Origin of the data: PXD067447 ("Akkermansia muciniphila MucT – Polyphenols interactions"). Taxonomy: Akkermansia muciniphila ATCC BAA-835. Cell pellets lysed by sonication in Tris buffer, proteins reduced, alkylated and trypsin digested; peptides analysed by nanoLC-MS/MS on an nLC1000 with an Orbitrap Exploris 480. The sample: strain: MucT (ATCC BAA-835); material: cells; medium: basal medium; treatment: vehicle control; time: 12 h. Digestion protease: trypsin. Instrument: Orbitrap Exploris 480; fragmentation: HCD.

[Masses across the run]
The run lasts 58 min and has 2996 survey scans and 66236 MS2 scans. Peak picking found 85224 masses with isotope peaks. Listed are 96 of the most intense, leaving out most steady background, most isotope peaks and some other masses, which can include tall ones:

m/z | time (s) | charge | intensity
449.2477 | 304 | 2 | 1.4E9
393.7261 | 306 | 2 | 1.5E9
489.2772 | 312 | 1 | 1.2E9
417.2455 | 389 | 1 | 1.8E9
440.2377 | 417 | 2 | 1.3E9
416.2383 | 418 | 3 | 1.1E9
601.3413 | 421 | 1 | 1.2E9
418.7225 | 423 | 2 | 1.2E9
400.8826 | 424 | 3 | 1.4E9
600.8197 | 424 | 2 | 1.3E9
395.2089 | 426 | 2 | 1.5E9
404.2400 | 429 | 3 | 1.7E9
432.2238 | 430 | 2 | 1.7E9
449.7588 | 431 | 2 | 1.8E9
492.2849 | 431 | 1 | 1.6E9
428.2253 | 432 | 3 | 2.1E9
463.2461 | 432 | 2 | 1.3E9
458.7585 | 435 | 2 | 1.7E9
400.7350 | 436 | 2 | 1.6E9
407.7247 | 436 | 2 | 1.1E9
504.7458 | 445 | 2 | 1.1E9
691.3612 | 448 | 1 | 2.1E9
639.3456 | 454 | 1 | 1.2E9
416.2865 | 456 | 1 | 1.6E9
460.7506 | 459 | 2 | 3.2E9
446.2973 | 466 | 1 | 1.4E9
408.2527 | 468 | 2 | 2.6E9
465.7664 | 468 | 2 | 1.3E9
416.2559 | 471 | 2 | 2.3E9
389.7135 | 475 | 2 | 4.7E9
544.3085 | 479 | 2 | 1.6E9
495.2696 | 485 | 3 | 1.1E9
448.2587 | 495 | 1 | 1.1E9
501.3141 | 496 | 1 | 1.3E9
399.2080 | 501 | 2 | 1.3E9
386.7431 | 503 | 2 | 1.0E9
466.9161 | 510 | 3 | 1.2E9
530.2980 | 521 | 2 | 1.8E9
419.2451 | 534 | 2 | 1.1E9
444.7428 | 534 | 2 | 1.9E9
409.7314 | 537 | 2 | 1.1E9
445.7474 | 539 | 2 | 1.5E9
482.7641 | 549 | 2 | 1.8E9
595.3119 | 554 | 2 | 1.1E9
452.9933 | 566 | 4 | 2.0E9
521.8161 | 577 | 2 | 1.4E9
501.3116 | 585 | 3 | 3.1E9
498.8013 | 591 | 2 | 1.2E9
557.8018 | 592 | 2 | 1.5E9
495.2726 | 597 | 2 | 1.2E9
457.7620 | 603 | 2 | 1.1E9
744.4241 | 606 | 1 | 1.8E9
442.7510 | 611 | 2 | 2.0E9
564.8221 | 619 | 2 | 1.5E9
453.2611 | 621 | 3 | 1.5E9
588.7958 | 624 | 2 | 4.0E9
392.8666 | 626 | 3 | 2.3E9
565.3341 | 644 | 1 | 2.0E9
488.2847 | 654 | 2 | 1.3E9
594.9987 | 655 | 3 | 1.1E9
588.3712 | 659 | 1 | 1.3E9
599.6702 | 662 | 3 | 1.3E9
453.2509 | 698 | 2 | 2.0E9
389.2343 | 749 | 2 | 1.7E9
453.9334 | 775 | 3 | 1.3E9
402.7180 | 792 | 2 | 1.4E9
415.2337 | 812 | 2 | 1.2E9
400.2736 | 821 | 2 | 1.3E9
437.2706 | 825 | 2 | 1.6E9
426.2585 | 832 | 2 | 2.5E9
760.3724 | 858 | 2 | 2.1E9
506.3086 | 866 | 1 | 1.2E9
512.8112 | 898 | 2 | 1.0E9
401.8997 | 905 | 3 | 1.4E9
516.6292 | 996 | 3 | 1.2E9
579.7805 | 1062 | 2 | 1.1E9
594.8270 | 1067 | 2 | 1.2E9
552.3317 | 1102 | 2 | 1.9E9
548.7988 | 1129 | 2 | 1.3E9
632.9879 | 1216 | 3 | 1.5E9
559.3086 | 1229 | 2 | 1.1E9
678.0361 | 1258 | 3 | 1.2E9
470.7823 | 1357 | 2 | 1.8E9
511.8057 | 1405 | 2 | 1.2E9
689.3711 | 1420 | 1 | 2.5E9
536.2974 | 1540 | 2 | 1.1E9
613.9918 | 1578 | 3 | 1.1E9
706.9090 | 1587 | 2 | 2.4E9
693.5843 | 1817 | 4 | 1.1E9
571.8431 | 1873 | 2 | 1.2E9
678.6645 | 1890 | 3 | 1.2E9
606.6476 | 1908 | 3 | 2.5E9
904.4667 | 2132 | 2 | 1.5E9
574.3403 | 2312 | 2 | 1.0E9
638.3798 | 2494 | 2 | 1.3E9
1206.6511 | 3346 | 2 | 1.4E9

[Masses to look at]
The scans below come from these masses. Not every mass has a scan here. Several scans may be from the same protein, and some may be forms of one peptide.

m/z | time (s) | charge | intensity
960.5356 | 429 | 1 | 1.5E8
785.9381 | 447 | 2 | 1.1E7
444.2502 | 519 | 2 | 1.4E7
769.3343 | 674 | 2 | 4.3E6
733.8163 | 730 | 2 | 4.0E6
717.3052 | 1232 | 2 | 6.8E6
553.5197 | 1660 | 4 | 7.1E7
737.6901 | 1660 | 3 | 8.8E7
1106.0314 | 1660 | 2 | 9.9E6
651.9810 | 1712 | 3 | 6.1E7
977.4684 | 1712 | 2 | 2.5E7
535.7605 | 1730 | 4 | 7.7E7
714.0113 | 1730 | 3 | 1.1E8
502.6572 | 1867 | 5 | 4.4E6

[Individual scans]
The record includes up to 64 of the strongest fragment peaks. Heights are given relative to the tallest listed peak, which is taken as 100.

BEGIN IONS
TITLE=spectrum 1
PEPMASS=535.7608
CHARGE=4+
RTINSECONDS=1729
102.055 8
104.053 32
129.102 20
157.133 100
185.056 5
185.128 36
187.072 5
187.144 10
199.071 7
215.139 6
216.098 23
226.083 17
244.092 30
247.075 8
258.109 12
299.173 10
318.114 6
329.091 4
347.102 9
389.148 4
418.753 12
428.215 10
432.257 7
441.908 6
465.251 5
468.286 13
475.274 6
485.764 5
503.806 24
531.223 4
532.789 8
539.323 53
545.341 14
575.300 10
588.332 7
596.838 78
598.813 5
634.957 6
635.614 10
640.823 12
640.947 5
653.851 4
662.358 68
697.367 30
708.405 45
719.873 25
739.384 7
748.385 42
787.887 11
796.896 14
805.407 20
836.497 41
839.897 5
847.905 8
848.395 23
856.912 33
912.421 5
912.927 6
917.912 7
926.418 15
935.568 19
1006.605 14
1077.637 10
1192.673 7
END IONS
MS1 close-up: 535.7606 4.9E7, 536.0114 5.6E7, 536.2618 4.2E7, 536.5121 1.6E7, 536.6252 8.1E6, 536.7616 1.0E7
Top candidate: ALNECNGDMDAAVKYLREK
Probability correct: 99%
Annotation:
102.06	immonium E
104.05	immonium M
129.10	y1-18
157.13	a2
185.13	b2
187.07	DA internal
216.10	NE-28 internal
226.08	NE-18 internal
244.09	NE internal
247.08	DM internal
258.11	DAA internal
299.17	b3
318.11	MDA internal
329.09	NEC-18 internal
347.10	NEC internal
389.15	MDAA internal
418.75	y6^2+
428.22	b4
432.26	y3
441.91	y11^3+
468.29	y7^2+
503.81	y8^2+
531.22	b5
539.32	y9^2+
545.34	y4
596.84	y10^2+
653.85	y11-17^2+
662.36	y11^2+
708.41	y5
719.87	y12^2+
739.38	y13-18^2+
748.39	y13^2+
796.90	y14-17^2+
805.41	y14^2+
836.50	y6
847.91	y15-18^2+
848.40	y15-17^2+
856.91	y15^2+
912.42	y16-18^2+
912.93	y16-18^2+ 13C
935.57	y7
1006.61	y8
1077.64	y9
1192.67	y10

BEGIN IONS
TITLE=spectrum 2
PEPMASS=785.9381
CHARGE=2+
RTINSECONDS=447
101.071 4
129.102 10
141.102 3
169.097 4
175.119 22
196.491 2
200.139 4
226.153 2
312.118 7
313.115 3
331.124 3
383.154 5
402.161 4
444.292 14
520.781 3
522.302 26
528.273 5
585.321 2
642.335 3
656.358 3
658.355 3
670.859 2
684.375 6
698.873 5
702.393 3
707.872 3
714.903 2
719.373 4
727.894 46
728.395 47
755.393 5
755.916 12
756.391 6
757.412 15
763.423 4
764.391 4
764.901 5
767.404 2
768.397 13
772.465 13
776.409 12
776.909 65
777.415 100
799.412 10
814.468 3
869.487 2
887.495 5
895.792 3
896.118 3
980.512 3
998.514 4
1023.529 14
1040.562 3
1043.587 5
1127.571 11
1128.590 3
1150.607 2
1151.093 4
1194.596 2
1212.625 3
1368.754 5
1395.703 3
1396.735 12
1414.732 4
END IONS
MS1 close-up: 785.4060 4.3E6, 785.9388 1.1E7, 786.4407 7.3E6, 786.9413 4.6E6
Top candidate: AAAKADRDAKEGVIR
Probability correct: 99%
Annotation:
175.12	y1
200.14	AK internal
444.29	y4
522.30	y9^2+
528.27	b6
642.34	b13^2+
670.86	y12-17^2+
684.38	b7
698.87	b14^2+
714.90	y13^2+
772.47	y7
777.42	precursor-17^2+
799.41	b8
869.49	y8-18
887.50	y8
980.51	b10-18
1043.59	y9
1127.57	b11
1212.63	y11-17
1368.75	a14
1396.74	b14

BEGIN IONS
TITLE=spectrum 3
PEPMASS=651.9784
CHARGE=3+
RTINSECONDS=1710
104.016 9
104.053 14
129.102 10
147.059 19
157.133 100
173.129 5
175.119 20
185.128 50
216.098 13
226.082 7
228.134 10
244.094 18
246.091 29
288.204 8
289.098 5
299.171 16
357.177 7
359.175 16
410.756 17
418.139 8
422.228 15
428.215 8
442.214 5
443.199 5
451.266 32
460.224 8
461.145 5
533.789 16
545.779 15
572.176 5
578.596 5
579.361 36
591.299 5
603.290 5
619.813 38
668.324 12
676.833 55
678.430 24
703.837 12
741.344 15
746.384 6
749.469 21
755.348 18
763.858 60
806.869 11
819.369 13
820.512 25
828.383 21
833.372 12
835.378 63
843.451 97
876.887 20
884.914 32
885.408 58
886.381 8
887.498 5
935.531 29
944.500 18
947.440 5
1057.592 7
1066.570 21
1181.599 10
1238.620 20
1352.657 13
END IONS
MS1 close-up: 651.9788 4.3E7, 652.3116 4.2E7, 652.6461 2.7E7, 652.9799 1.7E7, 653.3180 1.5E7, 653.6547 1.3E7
Against scan 1, the neutral mass is about 186.10 Da lighter. Shared peaks include that scan's b2, b3 and b4. Shifted by that mass, divided by the ion's charge: scan 1's y7 to 749.47 (y6 here), y8 to 820.51 (y7 here), y8^2+ to 410.76 (y7^2+ here), y15^2+ to 763.86 (y13^2+ here).
Top candidate: ALNEC(+71.04)NGDMDAAVKYLR
Probability correct: 90%
Annotation:
104.05	immonium M
157.13	a2
175.12	y1
185.13	b2
216.10	NE-28 internal
226.08	NE-18 internal
228.13	LN internal
244.09	NE internal
288.20	y2
289.10	C(+71.04)N internal
299.17	b3
357.18	LNE internal
410.76	y7^2+
418.14	NEC(+71.04) internal
428.22	b4
451.27	y3
461.15	C(+71.04)NGD internal
533.79	y9^2+
579.36	y4
591.30	y10^2+
619.81	y11^2+
668.32	y12-17^2+
676.83	y12^2+
678.43	y5
749.47	y6
755.35	y13-17^2+
763.86	y13^2+
819.37	y14-18^2+
820.51	y7
828.38	y14^2+
876.89	y15-17^2+
885.41	y15^2+
935.53	y8
1066.57	y9
1181.60	y10
1238.62	y11
1352.66	y12

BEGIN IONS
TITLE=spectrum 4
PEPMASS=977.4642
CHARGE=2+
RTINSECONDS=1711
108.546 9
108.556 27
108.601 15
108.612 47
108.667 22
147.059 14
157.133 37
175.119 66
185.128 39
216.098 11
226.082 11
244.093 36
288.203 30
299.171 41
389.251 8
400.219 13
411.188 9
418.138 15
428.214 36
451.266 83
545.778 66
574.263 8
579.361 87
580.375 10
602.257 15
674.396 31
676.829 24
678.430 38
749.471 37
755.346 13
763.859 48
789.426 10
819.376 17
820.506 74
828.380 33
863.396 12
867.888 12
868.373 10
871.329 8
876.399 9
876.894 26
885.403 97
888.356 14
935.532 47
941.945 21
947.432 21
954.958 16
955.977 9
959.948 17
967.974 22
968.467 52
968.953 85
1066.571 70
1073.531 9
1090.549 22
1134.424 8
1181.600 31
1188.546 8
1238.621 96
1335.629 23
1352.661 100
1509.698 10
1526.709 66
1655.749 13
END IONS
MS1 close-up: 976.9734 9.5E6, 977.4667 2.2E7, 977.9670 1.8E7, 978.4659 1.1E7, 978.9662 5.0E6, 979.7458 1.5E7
The same neutral mass as scan 3, at another charge and at about the same time. Recurring here: scan 3's y9, y10, y11, y12, y12^2+, y13^2+, y14^2+ and y15^2+.
Top candidate: ALNEC(+71.04)NGDMDAAVKYLR
Probability correct: 90%
Annotation:
157.13	a2
175.12	y1
185.13	b2
216.10	NE-28 internal
226.08	NE-18 internal
244.09	NE internal
288.20	y2
299.17	b3
400.22	a4
411.19	b4-17
418.14	NEC(+71.04) internal
428.21	b4
451.27	y3
574.26	a5
579.36	y4
602.26	b5
676.83	y12^2+
678.43	y5
749.47	y6
755.35	y13-17^2+
763.86	y13^2+
819.38	y14-18^2+
820.51	y7
828.38	y14^2+
871.33	b8-17
876.40	y15-18^2+
876.89	y15-17^2+
885.40	y15^2+
888.36	b8
935.53	y8
941.95	y16^2+
968.95	precursor-17^2+
1066.57	y9
1134.42	b10
1181.60	y10
1238.62	y11
1335.63	y12-17
1352.66	y12
1526.71	y13
1655.75	y14

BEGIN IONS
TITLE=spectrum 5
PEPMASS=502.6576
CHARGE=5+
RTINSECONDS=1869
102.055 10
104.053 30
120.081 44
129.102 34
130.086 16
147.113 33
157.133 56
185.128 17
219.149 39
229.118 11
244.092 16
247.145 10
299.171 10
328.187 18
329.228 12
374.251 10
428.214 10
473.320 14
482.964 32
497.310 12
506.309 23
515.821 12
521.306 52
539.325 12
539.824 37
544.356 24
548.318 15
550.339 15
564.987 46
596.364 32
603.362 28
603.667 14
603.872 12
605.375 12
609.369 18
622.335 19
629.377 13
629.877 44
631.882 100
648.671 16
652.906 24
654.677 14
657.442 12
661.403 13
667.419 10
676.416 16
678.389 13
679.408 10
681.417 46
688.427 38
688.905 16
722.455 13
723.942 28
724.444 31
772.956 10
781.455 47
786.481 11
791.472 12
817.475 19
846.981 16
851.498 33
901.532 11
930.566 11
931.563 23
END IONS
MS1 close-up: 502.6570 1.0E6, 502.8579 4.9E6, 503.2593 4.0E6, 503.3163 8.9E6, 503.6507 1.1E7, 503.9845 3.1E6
Relative to scan 1, this peptide measures about 369.24 Da heavier. Shared peaks include scan 1's b2, b3 and b4. Moved by the same mass, divided by the ion's charge: scan 1's y7^2+ to 652.91 (y11^2+ here), y8^2+ to 688.43 (y12^2+ here), y9^2+ to 723.94 (y13^2+ here), y10^2+ to 781.46 (y14^2+ here), y11^2+ to 846.98 (y15^2+ here).
Top candidate: ALNECNGDMDAAVKYLREKGIAK
Probability correct: 99%
Annotation:
102.06	immonium E
104.05	immonium M
129.10	y1-18
130.09	y1-17
147.11	y1
157.13	a2
185.13	b2
299.17	b3
428.21	b4
482.96	y13^3+
521.31	y14^3+
539.33	y9^2+
564.99	y15^3+
622.34	y17^3+
652.91	y11^2+
688.43	y12^2+
723.94	y13^2+
724.44	y13^2+ 13C
781.46	y14^2+
846.98	y15^2+

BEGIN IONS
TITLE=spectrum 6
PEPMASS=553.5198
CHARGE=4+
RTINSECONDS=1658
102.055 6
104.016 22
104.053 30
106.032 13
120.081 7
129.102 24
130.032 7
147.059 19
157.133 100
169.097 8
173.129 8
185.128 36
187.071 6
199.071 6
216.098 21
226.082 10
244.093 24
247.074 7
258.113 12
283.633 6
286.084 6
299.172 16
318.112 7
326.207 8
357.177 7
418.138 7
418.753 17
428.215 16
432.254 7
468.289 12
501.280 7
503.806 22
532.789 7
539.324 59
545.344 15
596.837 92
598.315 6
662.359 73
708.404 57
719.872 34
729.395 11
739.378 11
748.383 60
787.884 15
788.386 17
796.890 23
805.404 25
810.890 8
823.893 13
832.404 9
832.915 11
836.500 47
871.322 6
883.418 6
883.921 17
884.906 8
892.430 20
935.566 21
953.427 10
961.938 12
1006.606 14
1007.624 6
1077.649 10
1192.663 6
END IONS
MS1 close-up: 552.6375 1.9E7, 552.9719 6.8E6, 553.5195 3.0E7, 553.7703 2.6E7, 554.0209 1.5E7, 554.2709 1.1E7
Against scan 1, the neutral mass is about 71.04 Da heavier. Shared peaks include that scan's y9, y9^2+, y10, y10^2+, y11^2+, y12^2+, y13^2+ and y14^2+. Shifted by that mass, divided by the ion's charge: scan 1's y15^2+ to 892.43.
Top candidate: ALNEC(+71.04)NGDMDAAVKYLREK
Probability correct: 90%
Annotation:
102.06	immonium E
104.05	immonium M
129.10	y1-18
157.13	a2
185.13	b2
187.07	DA internal
216.10	NE-28 internal
226.08	NE-18 internal
244.09	NE internal
247.07	DM internal
299.17	b3
318.11	MDA internal
357.18	LNE internal
418.14	NEC(+71.04) internal
418.75	y6^2+
428.22	b4
432.25	y3
468.29	y7^2+
503.81	y8^2+
539.32	y9^2+
545.34	y4
596.84	y10^2+
662.36	y11^2+
708.40	y5
719.87	y12^2+
739.38	y13-18^2+
748.38	y13^2+
796.89	y14-17^2+
805.40	y14^2+
836.50	y6
871.32	b8-17
883.42	y15-18^2+
883.92	y15-17^2+
892.43	y15^2+
935.57	y7
1006.61	y8
1077.65	y9
1192.66	y10

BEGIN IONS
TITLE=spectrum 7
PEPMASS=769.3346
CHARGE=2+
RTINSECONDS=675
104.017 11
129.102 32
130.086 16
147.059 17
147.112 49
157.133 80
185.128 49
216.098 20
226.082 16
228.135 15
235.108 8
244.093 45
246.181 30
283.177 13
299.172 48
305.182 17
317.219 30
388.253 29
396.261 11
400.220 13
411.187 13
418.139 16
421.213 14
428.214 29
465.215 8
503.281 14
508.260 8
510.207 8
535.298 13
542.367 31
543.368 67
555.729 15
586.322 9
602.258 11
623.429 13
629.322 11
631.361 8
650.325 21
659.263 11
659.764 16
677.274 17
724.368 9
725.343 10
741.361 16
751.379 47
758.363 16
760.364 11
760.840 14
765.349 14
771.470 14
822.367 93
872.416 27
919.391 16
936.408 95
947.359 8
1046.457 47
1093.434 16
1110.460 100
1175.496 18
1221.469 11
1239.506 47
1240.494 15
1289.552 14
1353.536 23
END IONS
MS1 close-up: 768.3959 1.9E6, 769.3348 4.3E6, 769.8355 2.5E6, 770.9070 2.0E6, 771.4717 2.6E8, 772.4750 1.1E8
Against scan 3, the neutral mass is about 416.26 Da lighter. The peaks in common include that scan's b2, b3 and b4. Moved by the same mass, divided by the ion's charge: scan 3's y9 to 650.33 (y6 here), y10 to 765.35 (y7 here), y11 to 822.37 (y8 here), y12 to 936.41 (y9 here), y13^2+ to 555.73 (y10^2+ here).
Top candidate: ALNEC(+71.04)NGDM(+15.99)DAAVK
Probability correct: 90%
Annotation:
129.10	y1-18
130.09	y1-17
147.11	y1
157.13	a2
185.13	b2
216.10	NE-28 internal
226.08	NE-18 internal
228.14	LN internal
244.09	NE internal
246.18	y2
299.17	b3
317.22	y3
388.25	y4
400.22	a4
411.19	b4-17
418.14	NEC(+71.04) internal
428.21	b4
503.28	y5
555.73	y10^2+
586.32	y6-64
602.26	b5
650.33	y6
677.27	y12^2+
758.36	y8-64
765.35	y7
822.37	y8
872.42	y9-64
919.39	y9-17
936.41	y9
1046.46	y10-64
1093.43	y10-17
1110.46	y10
1175.50	y11-64
1221.47	b11
1239.51	y11
1353.54	y12

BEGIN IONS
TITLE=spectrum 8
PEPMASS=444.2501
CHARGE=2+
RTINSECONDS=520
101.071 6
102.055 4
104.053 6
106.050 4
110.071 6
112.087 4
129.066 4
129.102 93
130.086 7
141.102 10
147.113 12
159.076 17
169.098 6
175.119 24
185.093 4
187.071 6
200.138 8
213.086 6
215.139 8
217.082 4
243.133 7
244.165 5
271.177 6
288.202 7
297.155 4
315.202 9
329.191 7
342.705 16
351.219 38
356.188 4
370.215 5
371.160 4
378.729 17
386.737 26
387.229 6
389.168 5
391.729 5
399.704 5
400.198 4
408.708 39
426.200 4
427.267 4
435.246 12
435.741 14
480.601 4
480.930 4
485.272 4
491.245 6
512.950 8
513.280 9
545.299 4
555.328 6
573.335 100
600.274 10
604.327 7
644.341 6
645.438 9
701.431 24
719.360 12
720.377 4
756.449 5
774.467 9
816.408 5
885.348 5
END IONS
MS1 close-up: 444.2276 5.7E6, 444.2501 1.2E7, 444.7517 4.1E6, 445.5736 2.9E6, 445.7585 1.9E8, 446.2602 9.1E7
Top candidate: DAKEGVIR
Probability correct: 85%
Annotation:
102.06	immonium E
112.09	immonium R-17
159.08	a2
175.12	y1
187.07	b2
200.14	AK internal
271.18	y2-17
288.20	y2
297.16	b3-18
342.71	y6-17^2+
351.22	y6^2+
386.74	y7^2+
426.20	b4-18
427.27	y4-17
435.25	precursor-18^2+
435.74	precursor-17^2+
555.33	y5-18
573.34	y5
701.43	y6

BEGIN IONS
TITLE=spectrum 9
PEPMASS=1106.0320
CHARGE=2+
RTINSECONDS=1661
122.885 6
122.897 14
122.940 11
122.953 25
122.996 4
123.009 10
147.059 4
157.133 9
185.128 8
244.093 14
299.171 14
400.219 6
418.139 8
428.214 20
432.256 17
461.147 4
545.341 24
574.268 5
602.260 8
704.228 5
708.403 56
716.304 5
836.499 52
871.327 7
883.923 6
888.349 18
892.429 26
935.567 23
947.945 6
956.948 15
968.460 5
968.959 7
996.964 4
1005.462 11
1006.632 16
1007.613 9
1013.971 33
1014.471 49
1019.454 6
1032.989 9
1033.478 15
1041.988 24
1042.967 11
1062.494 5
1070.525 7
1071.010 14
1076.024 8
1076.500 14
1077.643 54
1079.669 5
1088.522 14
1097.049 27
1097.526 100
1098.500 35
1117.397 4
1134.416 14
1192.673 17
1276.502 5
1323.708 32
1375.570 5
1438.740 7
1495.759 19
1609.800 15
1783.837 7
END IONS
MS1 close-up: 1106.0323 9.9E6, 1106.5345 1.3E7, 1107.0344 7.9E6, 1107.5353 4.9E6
The same neutral mass as scan 6, in a different charge state and at about the same time. Shared peaks include scan 6's y3, y4, y5, y6, y7, y9, y10 and y15^2+.
Top candidate: ALNEC(+71.04)NGDMDAAVKYLREK
Probability correct: 90%
Annotation:
157.13	a2
185.13	b2
244.09	NE internal
299.17	b3
400.22	a4
418.14	NEC(+71.04) internal
428.21	b4
432.26	y3
461.15	C(+71.04)NGD internal
545.34	y4
574.27	a5
602.26	b5
708.40	y5
716.30	b6
836.50	y6
871.33	b8-17
883.92	y15-17^2+
888.35	b8
892.43	y15^2+
935.57	y7
947.95	y16-18^2+
956.95	y16^2+
968.46	b17^2+
968.96	b17^2+ 13C
1005.46	y17-17^2+
1013.97	y17^2+
1014.47	y17^2+ 13C
1032.99	b18^2+
1077.64	y9
1097.53	precursor-17^2+
1117.40	b10-17
1134.42	b10
1192.67	y10
1276.50	b12
1323.71	y11
1375.57	b13
1438.74	y12
1495.76	y13
1609.80	y14
1783.84	y15

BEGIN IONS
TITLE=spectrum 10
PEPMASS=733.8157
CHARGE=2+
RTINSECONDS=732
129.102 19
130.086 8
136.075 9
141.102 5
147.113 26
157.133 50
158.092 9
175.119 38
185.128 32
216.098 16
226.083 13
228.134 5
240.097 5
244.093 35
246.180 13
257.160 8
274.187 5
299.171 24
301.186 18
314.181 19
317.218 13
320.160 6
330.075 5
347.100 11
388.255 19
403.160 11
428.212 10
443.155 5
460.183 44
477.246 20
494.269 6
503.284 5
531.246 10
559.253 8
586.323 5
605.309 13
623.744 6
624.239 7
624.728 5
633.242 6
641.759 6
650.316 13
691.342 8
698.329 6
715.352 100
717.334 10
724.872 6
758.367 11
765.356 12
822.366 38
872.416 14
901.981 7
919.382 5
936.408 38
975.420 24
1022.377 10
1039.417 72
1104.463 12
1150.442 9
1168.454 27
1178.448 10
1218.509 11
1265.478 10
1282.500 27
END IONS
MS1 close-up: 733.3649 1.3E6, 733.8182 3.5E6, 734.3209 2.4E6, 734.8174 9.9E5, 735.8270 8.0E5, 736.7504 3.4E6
Relative to scan 7, this peptide measures about 71.04 Da lighter. Shared peaks include scan 7's y1, y2, y3, y4, y5, y6, y8 and y9. Moved by the same mass, divided by the ion's charge: scan 7's y10 to 1039.42, y11 to 1168.45, y12 to 1282.50, y12^2+ to 641.76.
Top candidate: ALNECNGDM(+15.99)DAAVK
Probability correct: 99%
Annotation:
129.10	y1-18
130.09	y1-17
147.11	y1
157.13	a2
185.13	b2
216.10	NE-28 internal
226.08	NE-18 internal
228.13	LN internal
244.09	NE internal
246.18	y2
299.17	b3
317.22	y3
347.10	NEC internal
388.26	y4
428.21	b4
460.18	LNEC internal
503.28	y5
586.32	y6-64
633.24	y12-17^2+
641.76	y12^2+
650.32	y6
758.37	y8-64
822.37	y8
919.38	y9-17
936.41	y9
975.42	y10-64
1039.42	y10
1104.46	y11-64
1150.44	y11-18
1168.45	y11
1218.51	y12-64
1265.48	y12-17
1282.50	y12

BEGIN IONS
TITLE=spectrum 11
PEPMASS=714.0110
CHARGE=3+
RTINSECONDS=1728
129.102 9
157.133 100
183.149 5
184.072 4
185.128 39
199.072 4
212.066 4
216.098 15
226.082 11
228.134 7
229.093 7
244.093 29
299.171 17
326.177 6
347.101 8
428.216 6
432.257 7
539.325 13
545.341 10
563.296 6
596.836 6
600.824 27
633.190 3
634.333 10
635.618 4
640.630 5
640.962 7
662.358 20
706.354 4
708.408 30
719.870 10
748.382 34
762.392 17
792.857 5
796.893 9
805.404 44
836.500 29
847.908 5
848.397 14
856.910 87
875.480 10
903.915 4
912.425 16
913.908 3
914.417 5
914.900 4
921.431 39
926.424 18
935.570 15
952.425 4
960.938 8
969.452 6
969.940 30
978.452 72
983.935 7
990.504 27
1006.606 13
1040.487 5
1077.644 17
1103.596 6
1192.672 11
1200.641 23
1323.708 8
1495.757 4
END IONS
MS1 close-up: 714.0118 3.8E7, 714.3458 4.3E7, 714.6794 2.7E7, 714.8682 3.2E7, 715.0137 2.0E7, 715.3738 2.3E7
The same neutral mass as scan 1, in a different charge state and at about the same time. Recurring here: that scan's y9^2+, y10, y10^2+, y11^2+, y12^2+, y13^2+, y14^2+ and y15^2+.
Top candidate: ALNECNGDMDAAVKYLREK
Probability correct: 99%
Annotation:
129.10	y1-18
157.13	a2
185.13	b2
216.10	NE-28 internal
226.08	NE-18 internal
228.13	LN internal
244.09	NE internal
299.17	b3
347.10	NEC internal
428.22	b4
432.26	y3
539.33	y9^2+
545.34	y4
596.84	y10^2+
662.36	y11^2+
708.41	y5
719.87	y12^2+
748.38	y13^2+
796.89	y14-17^2+
805.40	y14^2+
836.50	y6
847.91	y15-18^2+
848.40	y15-17^2+
856.91	y15^2+
912.43	y16-18^2+
921.43	y16^2+
935.57	y7
969.45	y17-18^2+
969.94	y17-17^2+
978.45	y17^2+
1006.61	y8
1077.64	y9
1192.67	y10
1323.71	y11
1495.76	y13
Likely also present: NNPIDIQAAMVSR, 2+, precursor 714.87. Ions: b2 229.09, y5 563.30, y6 634.33, y7 762.39, y8 875.48, y9 990.50, y11 1200.64

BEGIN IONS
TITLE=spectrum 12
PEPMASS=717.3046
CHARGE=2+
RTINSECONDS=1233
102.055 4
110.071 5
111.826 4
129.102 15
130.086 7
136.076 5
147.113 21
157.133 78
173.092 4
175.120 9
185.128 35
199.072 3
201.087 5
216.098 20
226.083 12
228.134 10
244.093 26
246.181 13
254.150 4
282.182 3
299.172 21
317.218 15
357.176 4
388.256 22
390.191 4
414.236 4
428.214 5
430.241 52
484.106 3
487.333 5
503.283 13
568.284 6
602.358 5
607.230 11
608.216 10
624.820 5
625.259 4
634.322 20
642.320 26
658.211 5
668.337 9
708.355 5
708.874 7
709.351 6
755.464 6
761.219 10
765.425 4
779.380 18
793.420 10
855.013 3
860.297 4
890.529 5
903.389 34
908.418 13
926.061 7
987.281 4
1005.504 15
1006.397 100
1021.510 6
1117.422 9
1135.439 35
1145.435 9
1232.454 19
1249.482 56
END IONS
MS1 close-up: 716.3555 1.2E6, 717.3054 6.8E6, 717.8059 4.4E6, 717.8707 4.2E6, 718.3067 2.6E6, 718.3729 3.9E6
Relative to scan 10, the neutral mass is about 33.02 Da lighter. Recurring here: that scan's b2, b3, b4, y1, y2, y3, y4 and y5. Moved by the same mass: that scan's y9 to 903.39, y10 to 1006.40, y11 to 1135.44, y12 to 1249.48.
Top candidate: ALNECN(-17.03)GDMDAAVK
Probability correct: 70%
Annotation:
102.06	immonium E
129.10	y1-18
130.09	y1-17
147.11	y1
157.13	a2
185.13	b2
216.10	NE-28 internal
226.08	NE-18 internal
228.13	LN internal
244.09	NE internal
246.18	y2
299.17	b3
317.22	y3
357.18	LNE internal
388.26	y4
428.21	b4
503.28	y5
634.32	y6
903.39	y9
1006.40	y10
1117.42	y11-18
1135.44	y11
1232.45	y12-17
1249.48	y12

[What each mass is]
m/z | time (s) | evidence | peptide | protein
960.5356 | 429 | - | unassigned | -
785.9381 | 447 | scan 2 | AAAKADRDAKEGVIR | tsf
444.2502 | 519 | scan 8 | DAKEGVIR | tsf
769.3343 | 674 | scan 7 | ALNEC(+71.04)NGDM(+15.99)DAAVK | tsf
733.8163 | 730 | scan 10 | ALNECNGDM(+15.99)DAAVK | tsf
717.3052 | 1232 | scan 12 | ALNECN(-17.03)GDMDAAVK (uncertain) | tsf, if the peptide is right
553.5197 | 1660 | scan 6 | ALNEC(+71.04)NGDMDAAVKYLREK | tsf
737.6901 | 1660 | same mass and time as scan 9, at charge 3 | ALNEC(+71.04)NGDMDAAVKYLREK | tsf
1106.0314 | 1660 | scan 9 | ALNEC(+71.04)NGDMDAAVKYLREK | tsf
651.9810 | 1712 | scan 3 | ALNEC(+71.04)NGDMDAAVKYLR | tsf
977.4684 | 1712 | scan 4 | ALNEC(+71.04)NGDMDAAVKYLR | tsf
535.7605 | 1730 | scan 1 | ALNECNGDMDAAVKYLREK | tsf
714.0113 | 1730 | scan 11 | ALNECNGDMDAAVKYLREK | tsf
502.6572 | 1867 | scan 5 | ALNECNGDMDAAVKYLREKGIAK | tsf

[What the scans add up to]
- Scans 1, 2, 3, 4, 5, 6, 7, 8, 9, 10 and 11: 6 peptides of Elongation factor Ts (tsf, B2UPX5). These scans cover residues 26-63 of its 292 residues. Scan 12 may belong here too.